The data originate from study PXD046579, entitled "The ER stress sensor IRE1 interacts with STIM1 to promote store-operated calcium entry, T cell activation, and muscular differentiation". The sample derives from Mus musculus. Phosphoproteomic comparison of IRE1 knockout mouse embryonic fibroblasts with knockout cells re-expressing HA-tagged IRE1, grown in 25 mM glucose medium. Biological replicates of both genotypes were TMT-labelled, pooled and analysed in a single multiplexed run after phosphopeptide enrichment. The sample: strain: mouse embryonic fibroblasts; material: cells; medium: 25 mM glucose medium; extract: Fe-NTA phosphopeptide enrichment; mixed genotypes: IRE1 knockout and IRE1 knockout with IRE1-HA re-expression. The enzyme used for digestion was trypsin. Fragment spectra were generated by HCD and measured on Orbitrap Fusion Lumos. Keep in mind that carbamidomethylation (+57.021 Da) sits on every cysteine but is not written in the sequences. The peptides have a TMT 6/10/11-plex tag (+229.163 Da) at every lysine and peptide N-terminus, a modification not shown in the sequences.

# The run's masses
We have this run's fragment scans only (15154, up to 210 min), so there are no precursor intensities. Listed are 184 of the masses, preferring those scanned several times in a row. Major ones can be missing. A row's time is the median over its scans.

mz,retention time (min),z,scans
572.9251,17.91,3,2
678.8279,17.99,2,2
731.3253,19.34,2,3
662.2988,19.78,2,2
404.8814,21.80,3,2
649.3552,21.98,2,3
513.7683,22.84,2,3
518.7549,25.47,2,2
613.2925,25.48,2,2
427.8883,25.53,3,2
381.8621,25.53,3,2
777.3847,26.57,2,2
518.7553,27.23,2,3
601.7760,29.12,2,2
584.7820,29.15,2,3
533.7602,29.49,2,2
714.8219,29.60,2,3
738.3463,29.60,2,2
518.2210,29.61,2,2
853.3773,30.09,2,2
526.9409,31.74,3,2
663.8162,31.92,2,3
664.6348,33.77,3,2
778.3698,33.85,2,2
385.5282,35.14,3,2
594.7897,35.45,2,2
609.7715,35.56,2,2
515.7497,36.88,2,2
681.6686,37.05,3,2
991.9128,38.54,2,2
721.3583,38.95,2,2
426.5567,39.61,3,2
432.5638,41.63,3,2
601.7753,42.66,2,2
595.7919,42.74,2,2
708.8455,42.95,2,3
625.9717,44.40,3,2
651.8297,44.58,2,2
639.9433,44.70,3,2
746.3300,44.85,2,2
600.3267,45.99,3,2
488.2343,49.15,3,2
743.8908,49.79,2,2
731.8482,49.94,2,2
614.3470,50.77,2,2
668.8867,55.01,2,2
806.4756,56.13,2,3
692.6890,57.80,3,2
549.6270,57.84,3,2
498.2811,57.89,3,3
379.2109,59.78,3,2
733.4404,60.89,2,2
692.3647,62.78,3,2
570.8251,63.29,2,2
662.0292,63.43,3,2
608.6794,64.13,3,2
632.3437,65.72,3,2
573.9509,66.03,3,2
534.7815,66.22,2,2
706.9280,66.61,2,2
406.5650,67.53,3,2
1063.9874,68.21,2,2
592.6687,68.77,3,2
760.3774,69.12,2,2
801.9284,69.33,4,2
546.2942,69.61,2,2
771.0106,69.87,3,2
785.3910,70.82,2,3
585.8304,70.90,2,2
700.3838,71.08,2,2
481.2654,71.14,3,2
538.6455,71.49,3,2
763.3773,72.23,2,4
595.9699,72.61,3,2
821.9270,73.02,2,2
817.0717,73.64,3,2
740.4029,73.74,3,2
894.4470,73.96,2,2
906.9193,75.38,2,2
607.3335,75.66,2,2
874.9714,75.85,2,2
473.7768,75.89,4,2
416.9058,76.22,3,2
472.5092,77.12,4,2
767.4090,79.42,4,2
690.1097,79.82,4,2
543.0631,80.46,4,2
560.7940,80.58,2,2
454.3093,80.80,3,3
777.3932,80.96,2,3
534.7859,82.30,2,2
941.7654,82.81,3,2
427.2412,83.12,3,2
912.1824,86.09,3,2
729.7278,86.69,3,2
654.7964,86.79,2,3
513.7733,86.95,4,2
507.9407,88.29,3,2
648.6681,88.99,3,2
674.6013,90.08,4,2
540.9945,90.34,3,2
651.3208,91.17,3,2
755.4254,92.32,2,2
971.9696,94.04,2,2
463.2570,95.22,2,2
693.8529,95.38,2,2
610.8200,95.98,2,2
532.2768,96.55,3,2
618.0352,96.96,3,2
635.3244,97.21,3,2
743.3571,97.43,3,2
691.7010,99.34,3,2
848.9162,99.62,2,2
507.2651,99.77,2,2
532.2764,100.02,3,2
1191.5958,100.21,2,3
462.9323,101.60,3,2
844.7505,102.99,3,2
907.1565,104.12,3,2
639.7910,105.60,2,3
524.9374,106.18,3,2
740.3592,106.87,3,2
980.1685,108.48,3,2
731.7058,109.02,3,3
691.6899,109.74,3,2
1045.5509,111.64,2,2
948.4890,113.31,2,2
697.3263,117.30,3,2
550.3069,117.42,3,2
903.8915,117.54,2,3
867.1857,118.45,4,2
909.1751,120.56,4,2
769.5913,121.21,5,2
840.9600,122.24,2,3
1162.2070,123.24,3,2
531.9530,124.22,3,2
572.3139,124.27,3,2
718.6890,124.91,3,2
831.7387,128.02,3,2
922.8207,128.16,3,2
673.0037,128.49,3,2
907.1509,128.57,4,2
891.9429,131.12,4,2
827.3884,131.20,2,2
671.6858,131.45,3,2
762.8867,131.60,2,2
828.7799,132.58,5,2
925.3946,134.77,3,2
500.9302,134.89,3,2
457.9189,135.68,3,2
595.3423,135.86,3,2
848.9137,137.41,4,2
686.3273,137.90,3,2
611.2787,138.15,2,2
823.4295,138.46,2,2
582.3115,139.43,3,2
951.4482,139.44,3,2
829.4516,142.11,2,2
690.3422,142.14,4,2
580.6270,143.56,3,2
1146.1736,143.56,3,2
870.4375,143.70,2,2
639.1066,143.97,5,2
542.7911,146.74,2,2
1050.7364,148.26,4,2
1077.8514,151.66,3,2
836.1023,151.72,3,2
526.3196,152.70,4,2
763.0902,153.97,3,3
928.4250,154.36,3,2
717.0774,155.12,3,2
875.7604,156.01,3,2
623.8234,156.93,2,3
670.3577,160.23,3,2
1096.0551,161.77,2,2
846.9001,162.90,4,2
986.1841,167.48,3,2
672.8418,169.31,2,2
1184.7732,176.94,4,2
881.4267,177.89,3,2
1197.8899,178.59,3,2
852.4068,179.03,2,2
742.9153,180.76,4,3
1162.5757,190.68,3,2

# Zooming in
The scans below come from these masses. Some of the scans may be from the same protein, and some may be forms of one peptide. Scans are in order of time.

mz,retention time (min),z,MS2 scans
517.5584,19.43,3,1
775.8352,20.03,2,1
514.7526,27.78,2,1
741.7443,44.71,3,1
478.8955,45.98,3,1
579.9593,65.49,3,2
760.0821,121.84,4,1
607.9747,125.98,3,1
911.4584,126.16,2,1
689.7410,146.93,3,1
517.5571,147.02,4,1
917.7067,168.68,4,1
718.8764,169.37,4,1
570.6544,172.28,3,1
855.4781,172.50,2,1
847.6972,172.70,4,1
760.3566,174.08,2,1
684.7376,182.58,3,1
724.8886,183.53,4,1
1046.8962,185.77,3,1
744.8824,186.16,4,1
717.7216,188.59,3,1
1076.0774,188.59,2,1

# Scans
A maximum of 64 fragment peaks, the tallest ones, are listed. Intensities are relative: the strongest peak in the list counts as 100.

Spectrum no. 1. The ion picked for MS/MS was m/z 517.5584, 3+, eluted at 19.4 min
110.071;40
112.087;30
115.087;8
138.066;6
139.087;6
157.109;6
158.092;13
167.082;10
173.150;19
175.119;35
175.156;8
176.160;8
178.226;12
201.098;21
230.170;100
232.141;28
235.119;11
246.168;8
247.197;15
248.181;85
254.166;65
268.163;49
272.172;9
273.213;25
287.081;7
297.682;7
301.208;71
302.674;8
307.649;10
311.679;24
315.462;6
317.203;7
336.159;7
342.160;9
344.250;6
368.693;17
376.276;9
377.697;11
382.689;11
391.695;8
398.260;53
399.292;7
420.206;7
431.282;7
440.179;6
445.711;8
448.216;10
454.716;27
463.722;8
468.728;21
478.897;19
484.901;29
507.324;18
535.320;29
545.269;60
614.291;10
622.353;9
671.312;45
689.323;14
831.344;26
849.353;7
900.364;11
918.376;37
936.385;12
Assigned peaks: 175.119 -> y1 | 232.141 -> y2 | 448.216 -> y4 | 545.269 -> y5 | 301.208 -> b1 | 398.260 -> b2 | 535.320 -> b3 | 268.163 -> b3++ | 622.353 -> b4 | 311.679 -> b4++ | 391.695 -> b5++ | 420.206 -> b6++ | 157.109 -> y1-H2O | 158.092 -> y1-NH3 | 614.291 -> y6-H3PO4 | 307.649 -> y6-H3PO4++ | 671.312 -> y7-H3PO4 | 336.159 -> y7-H3PO4++ | 831.344 -> y8-H3PO4 | 918.376 -> y9-H3PO4 | 302.674 -> b4-H2O++ | 382.689 -> b5-H2O++ | 454.716 -> b7-H3PO4++ | 273.213 -> a1 | 507.324 -> a3 | 484.901 -> precursor-H3PO4+++ | 235.119 -> internal PH | 110.071 -> imm. H | 112.087 -> imm. R-NH3 | 230.170 -> tag ion
Interpretation: APHSCGS(+79.97)PSEGR, 99%
Source protein: Tensin-2 (Tns2, Q8CGB6)

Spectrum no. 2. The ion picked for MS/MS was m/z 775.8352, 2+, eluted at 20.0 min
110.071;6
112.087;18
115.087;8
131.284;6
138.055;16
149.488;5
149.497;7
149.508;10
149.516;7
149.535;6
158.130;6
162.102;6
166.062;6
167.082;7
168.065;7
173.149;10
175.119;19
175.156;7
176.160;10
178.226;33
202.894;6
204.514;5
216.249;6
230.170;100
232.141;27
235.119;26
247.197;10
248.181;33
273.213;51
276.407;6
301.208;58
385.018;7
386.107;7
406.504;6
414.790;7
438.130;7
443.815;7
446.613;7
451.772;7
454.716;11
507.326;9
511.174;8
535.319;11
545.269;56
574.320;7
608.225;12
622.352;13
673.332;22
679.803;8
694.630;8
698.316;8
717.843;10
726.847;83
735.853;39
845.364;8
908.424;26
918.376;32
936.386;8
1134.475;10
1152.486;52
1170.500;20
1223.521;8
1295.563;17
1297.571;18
Same neutral mass as scan 1, at another charge. The peaks in common include scan 1's b1, b3, b4, y1, y2 and y5.
Assigned peaks: 175.119 -> y1 | 232.141 -> y2 | 545.269 -> y5 | 301.208 -> b1 | 535.319 -> b3 | 622.352 -> b4 | 918.376 -> y9-H3PO4 | 1152.486 -> y11-H3PO4 | 908.424 -> b7-H3PO4 | 454.716 -> b7-H3PO4++ | 273.213 -> a1 | 507.326 -> a3 | 726.847 -> precursor-H3PO4++ | 235.119 -> internal PH | 110.071 -> imm. H | 112.087 -> imm. R-NH3 | 230.170 -> tag ion
Interpretation: APHSCGS(+79.97)PSEGR, 99%
Source protein: Tensin-2 (Tns2, Q8CGB6)

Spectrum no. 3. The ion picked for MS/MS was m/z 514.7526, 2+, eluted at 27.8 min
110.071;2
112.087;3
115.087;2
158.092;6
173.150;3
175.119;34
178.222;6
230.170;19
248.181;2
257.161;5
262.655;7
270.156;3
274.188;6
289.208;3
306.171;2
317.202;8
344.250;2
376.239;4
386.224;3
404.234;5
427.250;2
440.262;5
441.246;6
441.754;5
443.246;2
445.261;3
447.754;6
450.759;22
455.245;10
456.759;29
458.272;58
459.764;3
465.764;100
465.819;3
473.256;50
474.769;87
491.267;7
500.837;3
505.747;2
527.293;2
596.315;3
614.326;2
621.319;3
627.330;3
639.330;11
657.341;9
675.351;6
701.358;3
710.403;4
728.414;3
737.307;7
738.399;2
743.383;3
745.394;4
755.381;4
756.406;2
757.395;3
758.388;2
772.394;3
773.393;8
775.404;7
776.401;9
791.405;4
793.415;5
Assigned peaks: 175.119 -> y1 | 274.188 -> y2 | 458.272 -> y4 | 317.202 -> b1 | 404.234 -> b2 | 158.092 -> y1-NH3 | 257.161 -> y2-NH3 | 440.262 -> y4-H2O | 441.246 -> y4-NH3 | 527.293 -> y5-H3PO4 | 614.326 -> y6-H3PO4 | 386.224 -> b2-H2O | 473.256 -> b3-H3PO4 | 657.341 -> b5-H3PO4 | 737.307 -> b5-H2O | 756.406 -> b6-H3PO4 | 289.208 -> a1 | 376.239 -> a2 | 465.764 -> precursor-H3PO4++ | 505.747 -> precursor-H2O++ | 112.087 -> imm. R-NH3 | 230.170 -> tag ion
Interpretation: SSS(+79.97)PSVR, 99%
Source protein: Triple functional domain protein (Trio, Q0KL02) (or a close relative)

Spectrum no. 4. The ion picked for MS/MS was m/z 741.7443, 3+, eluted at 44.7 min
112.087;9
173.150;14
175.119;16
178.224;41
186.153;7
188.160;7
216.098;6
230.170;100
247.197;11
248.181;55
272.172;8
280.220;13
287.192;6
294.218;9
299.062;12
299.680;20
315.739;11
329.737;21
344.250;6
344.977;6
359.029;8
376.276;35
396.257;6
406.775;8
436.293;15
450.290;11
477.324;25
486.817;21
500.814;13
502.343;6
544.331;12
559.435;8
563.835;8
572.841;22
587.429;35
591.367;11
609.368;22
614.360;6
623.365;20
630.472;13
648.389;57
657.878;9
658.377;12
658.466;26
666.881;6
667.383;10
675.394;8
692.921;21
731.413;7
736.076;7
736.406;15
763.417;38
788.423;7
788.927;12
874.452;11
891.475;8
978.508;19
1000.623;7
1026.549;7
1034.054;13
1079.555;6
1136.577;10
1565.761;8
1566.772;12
Assigned peaks: 376.276 -> y1 | 477.324 -> y2 | 591.367 -> y3 | 648.389 -> y4 | 763.417 -> y5 | 891.475 -> y6 | 978.508 -> y7 | 1079.555 -> y8 | 1136.577 -> y9 | 1565.761 -> y14 | 587.429 -> b1 | 294.218 -> b1++ | 658.466 -> b2 | 329.737 -> b2++ | 406.775 -> b4++ | 450.290 -> b5++ | 1000.623 -> b6 | 500.814 -> b6++ | 544.331 -> b7++ | 572.841 -> b8++ | 623.365 -> b9++ | 666.881 -> b10++ | 788.423 -> b12++ | 874.452 -> y6-NH3 | 563.835 -> b8-H2O++ | 614.360 -> b9-H2O++ | 657.878 -> b10-H2O++ | 559.435 -> a1 | 630.472 -> a2 | 736.076 -> precursor-NH3+++ | 216.098 -> internal SQ | 230.170 -> tag ion | 658.377 -> b10-H2O++ M+1 | 667.383 -> b10++ M+1 | 736.406 -> precursor-NH3+++ M+1 | 788.927 -> b12++ M+1 | 1566.772 -> y14 M+1
Interpretation: KAPGSTSGTSQDGNTK, 99%
Source protein: Triple functional domain protein (Trio, Q0KL02)

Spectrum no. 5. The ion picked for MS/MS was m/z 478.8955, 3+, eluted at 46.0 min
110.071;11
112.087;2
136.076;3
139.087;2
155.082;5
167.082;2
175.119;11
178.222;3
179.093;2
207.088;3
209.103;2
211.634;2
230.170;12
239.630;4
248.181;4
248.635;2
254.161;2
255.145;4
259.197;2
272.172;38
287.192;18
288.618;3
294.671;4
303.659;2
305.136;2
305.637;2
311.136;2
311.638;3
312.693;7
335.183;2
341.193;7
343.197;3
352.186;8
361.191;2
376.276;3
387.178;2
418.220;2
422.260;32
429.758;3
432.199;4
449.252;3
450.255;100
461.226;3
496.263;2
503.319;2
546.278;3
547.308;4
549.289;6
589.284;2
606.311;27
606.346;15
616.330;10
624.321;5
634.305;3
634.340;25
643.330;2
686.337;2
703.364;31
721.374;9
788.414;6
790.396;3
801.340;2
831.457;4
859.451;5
Assigned peaks: 175.119 -> y1 | 272.172 -> y2 | 288.618 -> y4++ | 801.340 -> y7 | 287.192 -> b1 | 450.255 -> b2 | 547.308 -> b3 | 634.340 -> b4 | 788.414 -> b6 | 859.451 -> b7 | 254.161 -> y2-H2O | 255.145 -> y2-NH3 | 341.193 -> y3-H3PO4 | 239.630 -> y4-H3PO4++ | 549.289 -> y5-H3PO4 | 606.311 -> y6-H3PO4 | 303.659 -> y6-H3PO4++ | 703.364 -> y7-H3PO4 | 352.186 -> y7-H3PO4++ | 790.396 -> y8-H3PO4 | 616.330 -> b4-H2O | 259.197 -> a1 | 422.260 -> a2 | 606.346 -> a4 | 831.457 -> a7 | 155.082 -> internal PG | 209.103 -> internal AH | 110.071 -> imm. H | 112.087 -> imm. R-NH3 | 136.076 -> imm. Y | 230.170 -> tag ion
Interpretation: GYPSPGAHS(+79.97)PR, 99%
Source protein: Tensin-2 (Tns2, Q8CGB6)

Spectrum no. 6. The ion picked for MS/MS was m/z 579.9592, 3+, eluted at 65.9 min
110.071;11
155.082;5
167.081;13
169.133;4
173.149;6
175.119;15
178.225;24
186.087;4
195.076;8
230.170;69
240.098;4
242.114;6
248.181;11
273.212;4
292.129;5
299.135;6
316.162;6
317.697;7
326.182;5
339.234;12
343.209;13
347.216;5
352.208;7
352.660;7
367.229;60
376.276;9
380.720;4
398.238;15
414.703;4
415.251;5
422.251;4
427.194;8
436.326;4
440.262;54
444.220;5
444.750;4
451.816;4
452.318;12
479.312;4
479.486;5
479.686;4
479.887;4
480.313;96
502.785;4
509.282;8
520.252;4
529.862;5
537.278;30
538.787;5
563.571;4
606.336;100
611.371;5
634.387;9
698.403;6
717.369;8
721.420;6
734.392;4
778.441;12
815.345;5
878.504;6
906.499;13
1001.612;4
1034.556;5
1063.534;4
Assigned peaks: 175.119 -> y1 | 343.209 -> y3 | 440.262 -> y4 | 352.660 -> y6++ | 367.229 -> b1 | 480.313 -> b2 | 634.387 -> b4 | 317.697 -> b4++ | 721.420 -> b5 | 778.441 -> b6 | 906.499 -> b7 | 1034.556 -> b8 | 326.182 -> y3-NH3 | 422.251 -> y4-H2O | 509.282 -> y5-H3PO4 | 606.336 -> y6-H3PO4 | 734.392 -> y7-H3PO4 | 815.345 -> y7-NH3 | 1063.534 -> y11-H3PO4 | 352.208 -> b5-H2O++ | 380.720 -> b6-H2O++ | 444.750 -> b7-H2O++ | 339.234 -> a1 | 452.318 -> a2 | 878.504 -> a7 | 155.082 -> internal PG | 186.087 -> internal GQ | 242.114 -> internal PGS | 299.135 -> internal PGSG | 427.194 -> internal PGSGQ | 110.071 -> imm. H | 230.170 -> tag ion
Interpretation: HLPGSGQQPS(+79.97)PPAR, 99%
Source protein: Tensin-2 (Tns2, Q8CGB6)

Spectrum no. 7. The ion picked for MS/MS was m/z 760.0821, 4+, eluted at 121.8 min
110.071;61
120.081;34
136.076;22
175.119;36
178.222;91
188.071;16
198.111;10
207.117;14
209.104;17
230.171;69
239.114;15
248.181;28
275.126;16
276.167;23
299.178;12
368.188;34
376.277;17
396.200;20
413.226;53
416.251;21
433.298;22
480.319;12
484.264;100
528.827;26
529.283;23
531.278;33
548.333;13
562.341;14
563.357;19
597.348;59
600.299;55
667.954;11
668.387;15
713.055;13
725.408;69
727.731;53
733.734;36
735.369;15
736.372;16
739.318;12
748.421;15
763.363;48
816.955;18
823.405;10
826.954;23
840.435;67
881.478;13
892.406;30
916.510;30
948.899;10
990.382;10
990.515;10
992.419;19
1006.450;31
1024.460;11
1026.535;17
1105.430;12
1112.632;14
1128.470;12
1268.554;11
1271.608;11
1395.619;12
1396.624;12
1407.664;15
Assigned peaks: 175.119 -> y1 | 276.167 -> y2 | 413.226 -> y3 | 207.117 -> y3++ | 484.264 -> y4 | 597.348 -> y5 | 299.178 -> y5++ | 668.387 -> y6 | 725.408 -> y7 | 840.435 -> y8 | 1026.535 -> y10 | 1407.664 -> y13 | 416.251 -> b1 | 531.278 -> b2 | 990.382 -> b5 | 396.200 -> y3-NH3 | 198.111 -> y3-H2O++ | 823.405 -> y8-NH3 | 600.299 -> b3-H3PO4 | 763.363 -> b4-H3PO4 | 892.406 -> b5-H3PO4 | 1006.450 -> b6-H3PO4 | 1395.619 -> b9-H3PO4 | 209.104 -> internal AH | 239.114 -> internal HT | 275.126 -> internal HH | 110.071 -> imm. H | 120.081 -> imm. F | 136.076 -> imm. Y | 230.171 -> tag ion | 1396.624 -> b9-H3PO4 M+1
Interpretation: WDS(+79.97)YENFNQHHEDSVDGALAHTR, 99%
Source protein: Tensin-2 (Tns2, Q8CGB6)

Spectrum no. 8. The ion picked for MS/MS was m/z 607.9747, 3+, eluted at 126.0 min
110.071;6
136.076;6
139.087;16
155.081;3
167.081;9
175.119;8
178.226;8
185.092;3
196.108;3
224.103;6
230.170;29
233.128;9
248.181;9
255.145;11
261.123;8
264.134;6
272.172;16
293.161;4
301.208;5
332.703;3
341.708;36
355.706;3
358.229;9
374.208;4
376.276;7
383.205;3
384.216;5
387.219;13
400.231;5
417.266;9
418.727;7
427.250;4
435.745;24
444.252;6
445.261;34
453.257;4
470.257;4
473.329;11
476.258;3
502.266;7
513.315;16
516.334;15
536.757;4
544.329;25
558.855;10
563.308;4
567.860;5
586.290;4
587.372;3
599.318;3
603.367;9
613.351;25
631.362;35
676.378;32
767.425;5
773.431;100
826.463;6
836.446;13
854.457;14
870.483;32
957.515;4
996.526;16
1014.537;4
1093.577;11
Assigned peaks: 175.119 -> y1 | 272.172 -> y2 | 400.231 -> y3 | 513.315 -> y4 | 676.378 -> y5 | 773.431 -> y6 | 387.219 -> y6++ | 870.483 -> y7 | 435.745 -> y7++ | 957.515 -> y8 | 1014.537 -> y9 | 301.208 -> b1 | 358.229 -> b2 | 445.261 -> b3 | 544.329 -> b4 | 255.145 -> y2-NH3 | 383.205 -> y3-NH3 | 470.257 -> y8-H2O++ | 996.526 -> y9-H2O | 1093.577 -> y10-H2O | 427.250 -> b3-H2O | 613.351 -> b5-H3PO4 | 767.425 -> b7-H3PO4 | 854.457 -> b8-H3PO4 | 417.266 -> a3 | 516.334 -> a4 | 155.081 -> internal PG | 167.081 -> internal SP-H2O | 185.092 -> internal SP | 233.128 -> internal PY-CO | 261.123 -> internal PY | 374.208 -> internal PYL | 502.266 -> internal PYLQ | 599.318 -> internal PPYLQ | 136.076 -> imm. Y | 230.170 -> tag ion
Interpretation: AGSVS(+79.97)PGSPPYLQPR, 70% or AGSVSPGS(+79.97)PPYLQPR, 30%
Too few site-determining ions to place the modification firmly.
Source protein: Tensin-2 (Tns2, Q8CGB6)

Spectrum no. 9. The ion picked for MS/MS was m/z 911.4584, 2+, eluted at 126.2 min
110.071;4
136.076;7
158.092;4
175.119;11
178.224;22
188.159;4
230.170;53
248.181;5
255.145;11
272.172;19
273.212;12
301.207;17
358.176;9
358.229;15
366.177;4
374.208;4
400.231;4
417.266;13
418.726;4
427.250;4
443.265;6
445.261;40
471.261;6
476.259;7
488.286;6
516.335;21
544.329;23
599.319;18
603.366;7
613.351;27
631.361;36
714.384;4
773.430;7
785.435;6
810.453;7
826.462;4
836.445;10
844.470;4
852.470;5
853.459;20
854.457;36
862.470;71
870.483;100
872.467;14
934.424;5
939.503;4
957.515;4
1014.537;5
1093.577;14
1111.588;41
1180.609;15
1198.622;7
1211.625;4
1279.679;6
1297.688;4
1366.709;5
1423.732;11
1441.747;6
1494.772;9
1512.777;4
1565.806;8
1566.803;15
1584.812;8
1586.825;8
Assigned peaks: 175.119 -> y1 | 272.172 -> y2 | 400.231 -> y3 | 773.430 -> y6 | 870.483 -> y7 | 301.207 -> b1 | 358.229 -> b2 | 445.261 -> b3 | 544.329 -> b4 | 631.361 -> b5 | 785.435 -> b7 | 158.092 -> y1-NH3 | 255.145 -> y2-NH3 | 853.459 -> y7-NH3 | 939.503 -> y8-H3PO4 | 1093.577 -> y10-H3PO4 | 1180.609 -> y11-H3PO4 | 1279.679 -> y12-H3PO4 | 1366.709 -> y13-H3PO4 | 1423.732 -> y14-H3PO4 | 427.250 -> b3-H2O | 613.351 -> b5-H2O | 854.457 -> b8-H3PO4 | 934.424 -> b8-H2O | 1211.625 -> b11-H3PO4 | 273.212 -> a1 | 417.266 -> a3 | 516.335 -> a4 | 603.366 -> a5 | 862.470 -> precursor-H3PO4++ | 358.176 -> internal PPY | 374.208 -> internal PYL | 471.261 -> internal PPYL | 599.319 -> internal PPYLQ | 136.076 -> imm. Y | 230.170 -> tag ion
Interpretation: AGSVSPGS(+79.97)PPYLQPR, 55% or AGSVS(+79.97)PGSPPYLQPR, 40%
Too few site-determining ions to place the modification firmly.
Source protein: Tensin-2 (Tns2, Q8CGB6)

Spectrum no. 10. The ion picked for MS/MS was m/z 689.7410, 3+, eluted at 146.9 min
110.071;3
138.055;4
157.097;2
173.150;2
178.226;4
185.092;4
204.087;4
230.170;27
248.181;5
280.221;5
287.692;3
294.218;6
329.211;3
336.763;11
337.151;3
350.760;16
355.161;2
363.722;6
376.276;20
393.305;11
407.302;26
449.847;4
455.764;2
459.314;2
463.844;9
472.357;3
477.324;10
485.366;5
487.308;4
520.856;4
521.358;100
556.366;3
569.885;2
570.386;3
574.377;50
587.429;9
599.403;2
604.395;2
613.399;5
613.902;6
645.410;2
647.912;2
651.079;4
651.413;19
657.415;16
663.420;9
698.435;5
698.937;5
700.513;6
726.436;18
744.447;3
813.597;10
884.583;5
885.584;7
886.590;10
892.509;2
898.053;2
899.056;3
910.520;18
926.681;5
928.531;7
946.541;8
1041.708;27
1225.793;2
Assigned peaks: 376.276 -> y1 | 477.324 -> y2 | 574.377 -> y3 | 287.692 -> y3++ | 587.429 -> b1 | 294.218 -> b1++ | 700.513 -> b2 | 350.760 -> b2++ | 813.597 -> b3 | 407.302 -> b3++ | 926.681 -> b4 | 463.844 -> b4++ | 1041.708 -> b5 | 521.358 -> b5++ | 569.885 -> b6++ | 1225.793 -> b7 | 613.399 -> b7++ | 459.314 -> y2-H2O | 556.366 -> y3-H2O | 657.415 -> y4-H3PO4 | 329.211 -> y4-H3PO4++ | 744.447 -> y5-H3PO4 | 928.531 -> y7-H3PO4 | 604.395 -> b7-H2O++ | 647.912 -> b8-H2O++ | 698.435 -> b9-H3PO4++ | 157.097 -> internal PS-CO | 185.092 -> internal PS | 230.170 -> tag ion | 570.386 -> b6++ M+1 | 613.902 -> b7++ M+1 | 698.937 -> b9-H3PO4++ M+1
Interpretation: KLLLDPSST(+79.97)PTK, 90% or KLLLDPSS(+79.97)TPTK, 5%
Too few site-determining ions to place the modification firmly.
Source protein: Ragulator complex protein LAMTOR1 (Lamtor1, Q9CQ22)

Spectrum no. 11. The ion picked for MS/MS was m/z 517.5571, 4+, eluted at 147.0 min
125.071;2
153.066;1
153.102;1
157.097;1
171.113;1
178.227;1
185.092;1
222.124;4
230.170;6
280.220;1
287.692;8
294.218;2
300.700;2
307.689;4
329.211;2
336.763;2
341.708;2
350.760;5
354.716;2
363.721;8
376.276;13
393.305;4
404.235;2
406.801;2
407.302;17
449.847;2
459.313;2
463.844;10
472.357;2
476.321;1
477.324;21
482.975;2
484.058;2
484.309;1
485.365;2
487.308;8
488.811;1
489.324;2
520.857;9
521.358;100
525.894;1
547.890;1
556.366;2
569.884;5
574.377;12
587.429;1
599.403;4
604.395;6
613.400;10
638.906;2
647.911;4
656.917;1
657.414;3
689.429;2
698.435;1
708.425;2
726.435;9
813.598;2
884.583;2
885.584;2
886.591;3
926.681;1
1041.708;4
The same neutral mass as scan 10, at another charge and at about the same time. Recurring here: scan 10's b5, b5++, b6++, b7++, y1, y2, y3 and y3++.
Assigned peaks: 376.276 -> y1 | 477.324 -> y2 | 574.377 -> y3 | 287.692 -> y3++ | 587.429 -> b1 | 294.218 -> b1++ | 350.760 -> b2++ | 813.598 -> b3 | 407.302 -> b3++ | 926.681 -> b4 | 463.844 -> b4++ | 1041.708 -> b5 | 521.358 -> b5++ | 569.884 -> b6++ | 613.400 -> b7++ | 656.917 -> b8++ | 459.313 -> y2-H2O | 556.366 -> y3-H2O | 657.414 -> y4-H3PO4 | 329.211 -> y4-H3PO4++ | 604.395 -> b7-H2O++ | 647.911 -> b8-H2O++ | 698.435 -> b9-H3PO4++ | 157.097 -> internal PS-CO | 185.092 -> internal PS | 230.170 -> tag ion
Interpretation: KLLLDPSST(+79.97)PTK, 90%
Source protein: Ragulator complex protein LAMTOR1 (Lamtor1, Q9CQ22)

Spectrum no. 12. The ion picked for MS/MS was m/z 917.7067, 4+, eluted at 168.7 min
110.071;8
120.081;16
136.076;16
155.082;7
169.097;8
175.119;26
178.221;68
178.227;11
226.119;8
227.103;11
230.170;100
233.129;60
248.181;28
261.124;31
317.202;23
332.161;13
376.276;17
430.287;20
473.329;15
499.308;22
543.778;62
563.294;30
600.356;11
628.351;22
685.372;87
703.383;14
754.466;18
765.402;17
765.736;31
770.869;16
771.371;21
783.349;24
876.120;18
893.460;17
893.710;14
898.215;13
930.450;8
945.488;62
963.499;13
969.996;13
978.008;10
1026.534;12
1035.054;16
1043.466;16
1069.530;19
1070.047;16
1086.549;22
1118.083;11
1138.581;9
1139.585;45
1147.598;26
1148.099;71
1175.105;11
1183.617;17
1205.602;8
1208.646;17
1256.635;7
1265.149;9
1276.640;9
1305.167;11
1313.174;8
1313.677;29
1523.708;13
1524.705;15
Assigned peaks: 175.119 -> y1 | 563.294 -> y5 | 1086.549 -> y9 | 543.778 -> y9++ | 770.869 -> y14++ | 978.008 -> y16++ | 1147.598 -> y19++ | 765.402 -> y19+++ | 1313.174 -> y22++ | 317.202 -> b1 | 430.287 -> b2 | 783.349 -> b5 | 1043.466 -> b7 | 1205.602 -> b18++ | 1069.530 -> y9-NH3 | 1523.708 -> y14-NH3 | 499.308 -> b3-H3PO4 | 628.351 -> b4-H3PO4 | 685.372 -> b5-H3PO4 | 945.488 -> b7-H3PO4 | 1276.640 -> b10-H3PO4 | 1139.585 -> b17-H2O++ | 155.082 -> internal GP | 169.097 -> internal AP | 226.119 -> internal PAG | 227.103 -> internal PE | 233.129 -> internal PY-CO | 261.124 -> internal PY | 332.161 -> internal PYA | 754.466 -> internal PELGK | 120.081 -> imm. F | 136.076 -> imm. Y | 230.170 -> tag ion | 765.736 -> y19+++ M+1 | 771.371 -> y14++ M+1 | 1524.705 -> y14-NH3 M+1
Interpretation: SLS(+79.97)EGPYPYAPELGKPANGDFGYRPAGYR, 90%
Source protein: Tensin-2 (Tns2, Q8CGB6)

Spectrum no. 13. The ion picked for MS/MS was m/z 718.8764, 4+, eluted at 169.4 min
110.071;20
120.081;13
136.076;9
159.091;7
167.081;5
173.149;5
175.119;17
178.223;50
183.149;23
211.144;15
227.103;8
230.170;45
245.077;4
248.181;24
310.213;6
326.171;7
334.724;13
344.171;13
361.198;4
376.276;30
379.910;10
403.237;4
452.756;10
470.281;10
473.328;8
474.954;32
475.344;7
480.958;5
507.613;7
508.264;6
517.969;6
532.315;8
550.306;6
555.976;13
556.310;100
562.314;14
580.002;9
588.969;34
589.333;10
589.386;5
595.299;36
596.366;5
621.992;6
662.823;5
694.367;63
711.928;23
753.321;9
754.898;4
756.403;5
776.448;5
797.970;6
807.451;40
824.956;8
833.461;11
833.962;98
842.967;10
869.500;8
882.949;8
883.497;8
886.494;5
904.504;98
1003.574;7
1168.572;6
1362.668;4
Assigned peaks: 175.119 -> y1 | 550.306 -> y10++ | 595.299 -> b3 | 904.504 -> b6 | 756.403 -> b12++ | 886.494 -> b6-H2O | 110.071 -> imm. H | 120.081 -> imm. F | 136.076 -> imm. Y | 230.170 -> tag ion
Interpretation: SDYLPVTHPQGSDFLPVLSRGSDR, 35%
Source protein: Stabilizer of axonemal microtubules 4 (Saxo4, Q148A4), if the peptide is right

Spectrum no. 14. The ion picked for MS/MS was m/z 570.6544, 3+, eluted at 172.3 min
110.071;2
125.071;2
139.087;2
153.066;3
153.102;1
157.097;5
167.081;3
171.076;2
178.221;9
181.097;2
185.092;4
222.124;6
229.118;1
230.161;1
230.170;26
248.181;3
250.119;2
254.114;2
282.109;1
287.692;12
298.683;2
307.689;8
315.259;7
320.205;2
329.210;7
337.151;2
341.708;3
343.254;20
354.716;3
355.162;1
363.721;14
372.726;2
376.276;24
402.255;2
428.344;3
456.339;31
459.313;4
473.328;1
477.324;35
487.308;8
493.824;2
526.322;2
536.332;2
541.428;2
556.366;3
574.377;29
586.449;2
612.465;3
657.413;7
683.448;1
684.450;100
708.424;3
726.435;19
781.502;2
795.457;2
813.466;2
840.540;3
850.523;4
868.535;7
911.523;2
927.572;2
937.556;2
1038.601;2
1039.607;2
Compared with scan 11, this peptide measures about 357.26 Da lighter. Shared peaks include scan 11's y1, y2, y3 and y3++. Moved by the same mass: scan 11's b3 to 456.339 (b2 here), b5 to 684.450 (b4 here).
Assigned peaks: 376.276 -> y1 | 477.324 -> y2 | 574.377 -> y3 | 287.692 -> y3++ | 343.254 -> b1 | 456.339 -> b2 | 684.450 -> b4 | 781.502 -> b5 | 868.535 -> b6 | 459.313 -> y2-H2O | 230.161 -> y2-H2O++ | 556.366 -> y3-H2O | 657.413 -> y4-H3PO4 | 329.210 -> y4-H3PO4++ | 372.726 -> y5-H3PO4++ | 850.523 -> b6-H2O | 937.556 -> b7-H2O | 1038.601 -> b8-H3PO4 | 315.259 -> a1 | 428.344 -> a2 | 541.428 -> a3 | 840.540 -> a6 | 157.097 -> internal PS-CO | 167.081 -> internal PS-H2O | 185.092 -> internal PS | 229.118 -> internal LD | 230.170 -> tag ion
Interpretation: LLLDPSST(+79.97)PTK, 98%
Source protein: Ragulator complex protein LAMTOR1 (Lamtor1, Q9CQ22)

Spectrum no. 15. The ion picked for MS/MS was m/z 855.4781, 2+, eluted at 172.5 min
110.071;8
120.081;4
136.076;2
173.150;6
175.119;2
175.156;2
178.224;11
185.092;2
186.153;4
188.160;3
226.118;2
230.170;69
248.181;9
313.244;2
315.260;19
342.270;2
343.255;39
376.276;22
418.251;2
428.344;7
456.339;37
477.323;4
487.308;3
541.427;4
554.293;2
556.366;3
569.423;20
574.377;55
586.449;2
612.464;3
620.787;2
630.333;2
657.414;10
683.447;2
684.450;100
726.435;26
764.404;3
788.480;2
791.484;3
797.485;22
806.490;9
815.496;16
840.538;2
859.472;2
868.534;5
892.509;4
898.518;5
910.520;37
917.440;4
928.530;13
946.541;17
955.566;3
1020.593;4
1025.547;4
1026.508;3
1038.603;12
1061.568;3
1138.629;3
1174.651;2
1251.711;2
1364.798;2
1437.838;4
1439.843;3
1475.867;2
Same neutral mass as scan 14, at another charge and at about the same time. Shared peaks include scan 14's b1, b2, b4, b6, y1, y2 and y3.
Assigned peaks: 376.276 -> y1 | 477.323 -> y2 | 574.377 -> y3 | 1026.508 -> y7 | 343.255 -> b1 | 456.339 -> b2 | 569.423 -> b3 | 684.450 -> b4 | 868.534 -> b6 | 955.566 -> b7 | 556.366 -> y3-H2O | 657.414 -> y4-H3PO4 | 928.530 -> y7-H3PO4 | 1038.603 -> b8-H3PO4 | 315.260 -> a1 | 428.344 -> a2 | 541.427 -> a3 | 840.538 -> a6 | 806.490 -> precursor-H3PO4++ | 185.092 -> internal PS | 230.170 -> tag ion
Interpretation: LLLDPSST(+79.97)PTK, 99%
Source protein: Ragulator complex protein LAMTOR1 (Lamtor1, Q9CQ22)

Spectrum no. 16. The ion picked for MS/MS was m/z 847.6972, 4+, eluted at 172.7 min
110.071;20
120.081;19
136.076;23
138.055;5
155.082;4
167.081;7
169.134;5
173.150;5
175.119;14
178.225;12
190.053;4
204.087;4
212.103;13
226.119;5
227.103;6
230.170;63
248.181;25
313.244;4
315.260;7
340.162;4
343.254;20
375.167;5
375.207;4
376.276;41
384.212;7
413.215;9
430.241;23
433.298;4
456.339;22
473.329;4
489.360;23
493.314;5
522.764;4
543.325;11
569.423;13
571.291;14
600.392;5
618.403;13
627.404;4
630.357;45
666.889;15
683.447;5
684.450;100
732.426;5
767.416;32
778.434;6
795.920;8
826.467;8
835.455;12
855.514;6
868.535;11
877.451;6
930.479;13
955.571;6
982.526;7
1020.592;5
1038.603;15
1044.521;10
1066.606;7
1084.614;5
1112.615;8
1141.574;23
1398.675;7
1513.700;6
Compared with scan 15, this peptide measures about 1677.82 Da heavier. The peaks in common include scan 15's b1, b2, b3, b4, b6 and b7.
Assigned peaks: 175.119 -> y1 | 430.241 -> y4 | 543.325 -> y5 | 630.357 -> y6 | 767.416 -> y7 | 384.212 -> y7++ | 930.479 -> y8 | 1044.521 -> y9 | 522.764 -> y9++ | 1141.574 -> y10 | 571.291 -> y10++ | 1398.675 -> y13 | 343.254 -> b1 | 456.339 -> b2 | 569.423 -> b3 | 684.450 -> b4 | 868.535 -> b6 | 955.571 -> b7 | 413.215 -> y4-NH3 | 375.207 -> y7-H2O++ | 1038.603 -> b8-H3PO4 | 315.260 -> a1 | 212.103 -> internal PN | 227.103 -> internal EP | 375.167 -> internal PNY | 627.404 -> internal PTKA | 110.071 -> imm. H | 136.076 -> imm. Y | 230.170 -> tag ion
Interpretation: LLLDPSST(+79.97)PTKALNGAEPNYHSLPSAR, 80% or LLLDPSSTPT(+79.97)KALNGAEPNYHSLPSAR, 10% or LLLDPSS(+79.97)TPTKALNGAEPNYHSLPSAR, 5%
Too few site-determining ions to place the modification firmly.
Source protein: Ragulator complex protein LAMTOR1 (Lamtor1, Q9CQ22)

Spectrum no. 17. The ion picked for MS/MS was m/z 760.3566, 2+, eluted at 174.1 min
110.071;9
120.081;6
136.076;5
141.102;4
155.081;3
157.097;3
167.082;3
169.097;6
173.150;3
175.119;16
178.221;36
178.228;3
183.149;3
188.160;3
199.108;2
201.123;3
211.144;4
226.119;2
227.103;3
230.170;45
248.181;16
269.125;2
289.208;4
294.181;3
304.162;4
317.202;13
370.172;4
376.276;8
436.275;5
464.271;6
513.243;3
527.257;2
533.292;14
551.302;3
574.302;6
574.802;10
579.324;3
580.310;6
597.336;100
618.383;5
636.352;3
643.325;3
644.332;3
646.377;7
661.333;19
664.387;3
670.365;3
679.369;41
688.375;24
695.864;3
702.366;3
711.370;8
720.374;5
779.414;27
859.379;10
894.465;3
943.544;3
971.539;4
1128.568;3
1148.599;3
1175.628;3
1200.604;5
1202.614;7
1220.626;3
Assigned peaks: 175.119 -> y1 | 304.162 -> y2 | 661.333 -> y5 | 317.202 -> b1 | 464.271 -> b2 | 859.379 -> b5 | 597.336 -> y5-CH4SO | 643.325 -> y5-H2O | 533.292 -> b3-H3PO4 | 646.377 -> b4-H3PO4 | 971.539 -> b7-H3PO4 | 289.208 -> a1 | 436.275 -> a2 | 711.370 -> precursor-H3PO4++ | 120.081 -> imm. F | 230.170 -> tag ion
Interpretation: SFS(+79.97)LDPLM(+15.99)ER, 99%
Source protein: Tensin-2 (Tns2, Q8CGB6)

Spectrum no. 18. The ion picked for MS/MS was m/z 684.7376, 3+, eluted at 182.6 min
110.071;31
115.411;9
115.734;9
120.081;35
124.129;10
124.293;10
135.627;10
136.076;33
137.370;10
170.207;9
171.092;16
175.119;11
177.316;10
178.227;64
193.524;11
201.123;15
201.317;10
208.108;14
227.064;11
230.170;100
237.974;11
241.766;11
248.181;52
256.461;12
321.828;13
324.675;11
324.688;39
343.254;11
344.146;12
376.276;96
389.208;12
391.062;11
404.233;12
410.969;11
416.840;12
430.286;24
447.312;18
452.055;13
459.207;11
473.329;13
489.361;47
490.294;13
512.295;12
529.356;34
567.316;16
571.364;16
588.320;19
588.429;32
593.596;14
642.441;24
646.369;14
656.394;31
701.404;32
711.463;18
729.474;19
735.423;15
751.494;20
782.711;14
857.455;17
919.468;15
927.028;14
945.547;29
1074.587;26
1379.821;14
Assigned peaks: 376.276 -> y1 | 489.361 -> y2 | 588.429 -> y3 | 751.494 -> y4 | 430.286 -> b2 | 529.356 -> b3 | 642.441 -> b4 | 729.474 -> b5 | 945.547 -> b7 | 1074.587 -> b8 | 711.463 -> b5-H2O | 459.207 -> internal SEEI | 136.076 -> imm. Y | 230.170 -> tag ion
Interpretation: SIVLSSEEINYVIK, 99%
Source protein: Dihydroxyacetone phosphate acyltransferase (Gnpat, P98192)

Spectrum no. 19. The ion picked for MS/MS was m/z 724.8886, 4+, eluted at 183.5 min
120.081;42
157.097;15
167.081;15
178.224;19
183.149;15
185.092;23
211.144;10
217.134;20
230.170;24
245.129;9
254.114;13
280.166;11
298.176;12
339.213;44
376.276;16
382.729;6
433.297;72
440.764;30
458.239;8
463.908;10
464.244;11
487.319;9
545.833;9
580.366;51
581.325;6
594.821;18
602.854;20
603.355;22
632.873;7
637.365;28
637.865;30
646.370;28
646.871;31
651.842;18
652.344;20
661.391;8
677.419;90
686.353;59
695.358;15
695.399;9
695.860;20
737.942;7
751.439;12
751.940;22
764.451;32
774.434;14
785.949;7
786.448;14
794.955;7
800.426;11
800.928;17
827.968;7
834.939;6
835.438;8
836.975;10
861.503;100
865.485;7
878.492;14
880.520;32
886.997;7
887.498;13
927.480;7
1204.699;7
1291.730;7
Assigned peaks: 376.276 -> y1 | 433.297 -> y2 | 580.366 -> y3 | 677.419 -> y4 | 339.213 -> y4++ | 764.451 -> y5 | 382.729 -> y5++ | 861.503 -> y6 | 487.319 -> b2 | 594.821 -> b9++ | 651.842 -> b10++ | 695.358 -> b11++ | 800.426 -> b13++ | 695.399 -> b5-NH3 | 880.520 -> b7-H3PO4 | 440.764 -> b7-H3PO4++ | 545.833 -> b9-H3PO4++ | 1204.699 -> b10-H3PO4 | 602.854 -> b10-H3PO4++ | 1291.730 -> b11-H3PO4 | 646.370 -> b11-H3PO4++ | 686.353 -> b11-H2O++ | 751.439 -> b13-H3PO4++ | 794.955 -> b14-H3PO4++ | 834.939 -> b14-H2O++ | 157.097 -> internal SP-CO | 167.081 -> internal SP-H2O | 183.149 -> internal PL-CO | 185.092 -> internal SP | 211.144 -> internal PL | 217.134 -> internal FP-CO | 245.129 -> internal FP | 280.166 -> internal SPL-H2O | 298.176 -> internal SPL | 120.081 -> imm. F | 230.170 -> tag ion | 603.355 -> b10-H3PO4++ M+1 | 646.871 -> b11-H3PO4++ M+1 | 652.344 -> b10++ M+1 | 695.860 -> b11++ M+1 | 800.928 -> b13++ M+1 | 835.438 -> b14-H2O++ M+1
Interpretation: TRPGAVS(+79.97)PLNSPLSTTFPSPFGK, 99%
Source protein: Triple functional domain protein (Trio, Q0KL02)

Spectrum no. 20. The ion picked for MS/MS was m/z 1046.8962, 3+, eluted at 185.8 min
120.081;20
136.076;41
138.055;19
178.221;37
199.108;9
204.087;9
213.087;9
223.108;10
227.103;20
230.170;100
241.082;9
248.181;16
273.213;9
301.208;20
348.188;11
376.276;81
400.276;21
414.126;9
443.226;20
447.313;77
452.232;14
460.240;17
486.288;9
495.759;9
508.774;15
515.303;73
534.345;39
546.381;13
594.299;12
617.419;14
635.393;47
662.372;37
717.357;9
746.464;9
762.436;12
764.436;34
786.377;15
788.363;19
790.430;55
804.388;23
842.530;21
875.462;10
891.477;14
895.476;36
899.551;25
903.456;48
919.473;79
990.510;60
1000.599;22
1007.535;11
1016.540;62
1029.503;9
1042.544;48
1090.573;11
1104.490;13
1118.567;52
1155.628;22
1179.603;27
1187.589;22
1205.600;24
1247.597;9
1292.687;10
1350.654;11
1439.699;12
Assigned peaks: 376.276 -> y1 | 447.313 -> y2 | 546.381 -> y3 | 617.419 -> y4 | 842.530 -> y6 | 899.551 -> y7 | 1000.599 -> y8 | 486.288 -> b3 | 717.357 -> b5 | 804.388 -> b6 | 903.456 -> b7 | 1016.540 -> b8 | 1179.603 -> b9 | 1292.687 -> b10 | 786.377 -> b6-H2O | 875.462 -> a7 | 136.076 -> imm. Y | 230.170 -> tag ion
Interpretation: QGAACSVLYLTSVETESLTGPQAVAK, 99%
Source protein: Tensin-2 (Tns2, Q8CGB6)
Apparently also in the isolation window: AVDFQEAQSYADDNSLLFMETSAK (3+), giving 400.276 -> b2 | 515.303 -> b3 | 534.345 -> y3 | 635.393 -> y4 | 662.372 -> b4 | 764.436 -> y5 | 790.430 -> b5 | 895.476 -> y6 | 919.473 -> b6 | 990.510 -> b7 | 1042.544 -> y7 | 1118.567 -> b8 | 1155.628 -> y8 | 1205.600 -> b9 | 1439.699 -> b11

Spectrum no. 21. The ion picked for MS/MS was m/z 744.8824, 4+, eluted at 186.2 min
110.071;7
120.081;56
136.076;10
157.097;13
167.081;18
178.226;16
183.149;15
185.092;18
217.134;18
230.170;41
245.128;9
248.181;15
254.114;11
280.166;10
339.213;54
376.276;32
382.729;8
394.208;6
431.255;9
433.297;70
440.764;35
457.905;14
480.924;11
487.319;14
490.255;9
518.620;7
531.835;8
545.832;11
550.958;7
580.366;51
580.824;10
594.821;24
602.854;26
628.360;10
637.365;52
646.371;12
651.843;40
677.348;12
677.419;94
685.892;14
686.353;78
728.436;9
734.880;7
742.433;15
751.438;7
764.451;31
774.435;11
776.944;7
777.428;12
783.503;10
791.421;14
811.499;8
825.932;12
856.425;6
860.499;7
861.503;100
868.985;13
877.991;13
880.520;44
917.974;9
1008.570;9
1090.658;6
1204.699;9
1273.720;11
Against scan 19, this peptide measures about 79.98 Da heavier. Shared peaks include scan 19's y1, y2, y3, y4, y4++, y5, y5++ and y6.
Assigned peaks: 376.276 -> y1 | 433.297 -> y2 | 580.366 -> y3 | 677.419 -> y4 | 339.213 -> y4++ | 764.451 -> y5 | 382.729 -> y5++ | 861.503 -> y6 | 431.255 -> y6++ | 1008.570 -> y7 | 487.319 -> b2 | 811.499 -> b6 | 594.821 -> b9++ | 651.843 -> b10++ | 880.520 -> b7-H3PO4 | 440.764 -> b7-H3PO4++ | 1090.658 -> b9-H3PO4 | 545.832 -> b9-H3PO4++ | 1204.699 -> b10-H3PO4 | 602.854 -> b10-H3PO4++ | 686.353 -> b11-H3PO4++ | 734.880 -> b12-H3PO4++ | 791.421 -> b13-H3PO4++ | 783.503 -> a6 | 157.097 -> internal PS-CO | 167.081 -> internal PS-H2O | 185.092 -> internal PS | 217.134 -> internal FP-CO | 245.128 -> internal FP | 120.081 -> imm. F | 230.170 -> tag ion
Interpretation: TRPGAVS(+79.97)PLNS(+79.97)PLSTTFPSPFGK, 98%
Source protein: Triple functional domain protein (Trio, Q0KL02)

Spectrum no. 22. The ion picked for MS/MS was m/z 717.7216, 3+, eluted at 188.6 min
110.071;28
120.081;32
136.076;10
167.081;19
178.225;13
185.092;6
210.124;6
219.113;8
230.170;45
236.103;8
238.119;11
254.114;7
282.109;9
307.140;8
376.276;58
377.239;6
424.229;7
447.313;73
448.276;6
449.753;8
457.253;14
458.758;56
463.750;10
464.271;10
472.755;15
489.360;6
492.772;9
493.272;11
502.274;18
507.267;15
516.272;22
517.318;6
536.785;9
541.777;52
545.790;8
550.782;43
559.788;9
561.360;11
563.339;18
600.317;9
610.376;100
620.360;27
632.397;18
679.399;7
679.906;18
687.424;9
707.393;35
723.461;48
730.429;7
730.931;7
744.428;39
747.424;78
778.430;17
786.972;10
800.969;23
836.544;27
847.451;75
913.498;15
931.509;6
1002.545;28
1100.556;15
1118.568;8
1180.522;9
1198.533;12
Assigned peaks: 376.276 -> y1 | 447.313 -> y2 | 610.376 -> y3 | 723.461 -> y4 | 836.544 -> y5 | 377.239 -> b1 | 464.271 -> b2 | 563.339 -> b3 | 620.360 -> b4 | 707.393 -> b5 | 778.430 -> b6 | 847.451 -> b7-H3PO4 | 1118.568 -> b10-H3PO4 | 1198.533 -> b10-H2O | 679.399 -> a5 | 167.081 -> internal PS-H2O | 185.092 -> internal PS | 120.081 -> imm. F | 136.076 -> imm. Y | 230.170 -> tag ion
Interpretation: FSVGSAS(+79.97)PSSVLLYAK, 99%
Source protein: Dihydroxyacetone phosphate acyltransferase (Gnpat, P98192)

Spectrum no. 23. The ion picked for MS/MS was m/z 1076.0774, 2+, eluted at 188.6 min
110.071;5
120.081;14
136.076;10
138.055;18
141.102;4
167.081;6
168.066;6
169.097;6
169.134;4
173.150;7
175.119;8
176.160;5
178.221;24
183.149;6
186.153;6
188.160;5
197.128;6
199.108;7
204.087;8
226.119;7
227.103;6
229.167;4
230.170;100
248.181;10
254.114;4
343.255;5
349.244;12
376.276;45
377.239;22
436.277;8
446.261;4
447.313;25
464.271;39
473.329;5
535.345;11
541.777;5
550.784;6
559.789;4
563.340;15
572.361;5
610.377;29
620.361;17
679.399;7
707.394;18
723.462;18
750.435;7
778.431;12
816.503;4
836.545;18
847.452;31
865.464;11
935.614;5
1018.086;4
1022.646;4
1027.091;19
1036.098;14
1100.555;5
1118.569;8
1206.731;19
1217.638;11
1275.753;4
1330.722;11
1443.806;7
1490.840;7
Same neutral mass as scan 22, in a different charge state and at about the same time. The peaks in common include that scan's b4, b5, b6, y1, y2, y3, y4 and y5.
Assigned peaks: 376.276 -> y1 | 447.313 -> y2 | 610.377 -> y3 | 723.462 -> y4 | 836.545 -> y5 | 935.614 -> y6 | 1022.646 -> y7 | 1206.731 -> y9 | 377.239 -> b1 | 464.271 -> b2 | 563.340 -> b3 | 620.361 -> b4 | 707.394 -> b5 | 778.431 -> b6 | 1275.753 -> y10-H3PO4 | 1490.840 -> y13-H3PO4 | 446.261 -> b2-H2O | 847.452 -> b7-H3PO4 | 1118.569 -> b10-H3PO4 | 1217.638 -> b11-H3PO4 | 1330.722 -> b12-H3PO4 | 1443.806 -> b13-H3PO4 | 349.244 -> a1 | 436.277 -> a2 | 535.345 -> a3 | 679.399 -> a5 | 750.435 -> a6 | 1027.091 -> precursor-H3PO4++ | 120.081 -> imm. F | 136.076 -> imm. Y | 230.170 -> tag ion
Interpretation: FSVGSAS(+79.97)PSSVLLYAK, 90% or FSVGSASPS(+79.97)SVLLYAK, 5%
Too few site-determining ions to place the modification firmly.
Source protein: Dihydroxyacetone phosphate acyltransferase (Gnpat, P98192)

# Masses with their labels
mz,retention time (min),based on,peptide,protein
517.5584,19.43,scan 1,APHSCGS(+79.97)PSEGR,Tns2
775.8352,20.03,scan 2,APHSCGS(+79.97)PSEGR,Tns2
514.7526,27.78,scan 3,SSS(+79.97)PSVR,Trio (or a close relative)
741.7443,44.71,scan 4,KAPGSTSGTSQDGNTK,Trio
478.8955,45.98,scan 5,GYPSPGAHS(+79.97)PR,Tns2
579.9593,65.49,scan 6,HLPGSGQQPS(+79.97)PPAR,Tns2
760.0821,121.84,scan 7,WDS(+79.97)YENFNQHHEDSVDGALAHTR,Tns2
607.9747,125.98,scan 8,AGSVS(+79.97)PGSPPYLQPR (site uncertain),Tns2
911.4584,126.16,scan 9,AGSVSPGS(+79.97)PPYLQPR (site uncertain),Tns2
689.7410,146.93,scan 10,KLLLDPSST(+79.97)PTK (site uncertain),Lamtor1
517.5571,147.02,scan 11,KLLLDPSST(+79.97)PTK,Lamtor1
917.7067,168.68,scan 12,SLS(+79.97)EGPYPYAPELGKPANGDFGYRPAGYR,Tns2
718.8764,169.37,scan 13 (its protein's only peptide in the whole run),SDYLPVTHPQGSDFLPVLSRGSDR (only a guess),"Saxo4, if the peptide is right (rests on one peptide)"
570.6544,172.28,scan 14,LLLDPSST(+79.97)PTK,Lamtor1
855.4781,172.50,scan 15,LLLDPSST(+79.97)PTK,Lamtor1
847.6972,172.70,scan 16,LLLDPSST(+79.97)PTKALNGAEPNYHSLPSAR (site uncertain),Lamtor1
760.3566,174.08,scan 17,SFS(+79.97)LDPLM(+15.99)ER,Tns2
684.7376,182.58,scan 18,SIVLSSEEINYVIK,Gnpat
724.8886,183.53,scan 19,TRPGAVS(+79.97)PLNSPLSTTFPSPFGK,Trio
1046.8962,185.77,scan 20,QGAACSVLYLTSVETESLTGPQAVAK,Tns2
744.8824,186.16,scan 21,TRPGAVS(+79.97)PLNS(+79.97)PLSTTFPSPFGK,Trio
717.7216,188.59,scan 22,FSVGSAS(+79.97)PSSVLLYAK,Gnpat
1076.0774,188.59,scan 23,FSVGSAS(+79.97)PSSVLLYAK (site uncertain),Gnpat

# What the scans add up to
- Scans 1, 2, 5, 6, 7, 8, 9, 12, 17 and 20: 8 peptides of Tensin-2 (Tns2, Q8CGB6). These scans cover residues 118-127, 453-475, 646-674, 805-842, 1078-1091 and 1263-1288 of its 1400 residues.
- Scans 3, 4, 19 and 21: 3 peptides of Triple functional domain protein (Trio, Q0KL02). These scans cover residues 2253-2259, 2423-2438 and 2452-2474 of its 3102 residues. 1 of the peptides could also come from a close relative.
- Scans 10, 11, 14, 15 and 16: 3 peptides of Ragulator complex protein LAMTOR1 (Lamtor1, Q9CQ22). These scans cover residues 20-47 of its 161 residues.
- Scans 18, 22 and 23: 2 peptides of Dihydroxyacetone phosphate acyltransferase (Gnpat, P98192). These scans cover residues 11-26 and 72-85 of its 678 residues.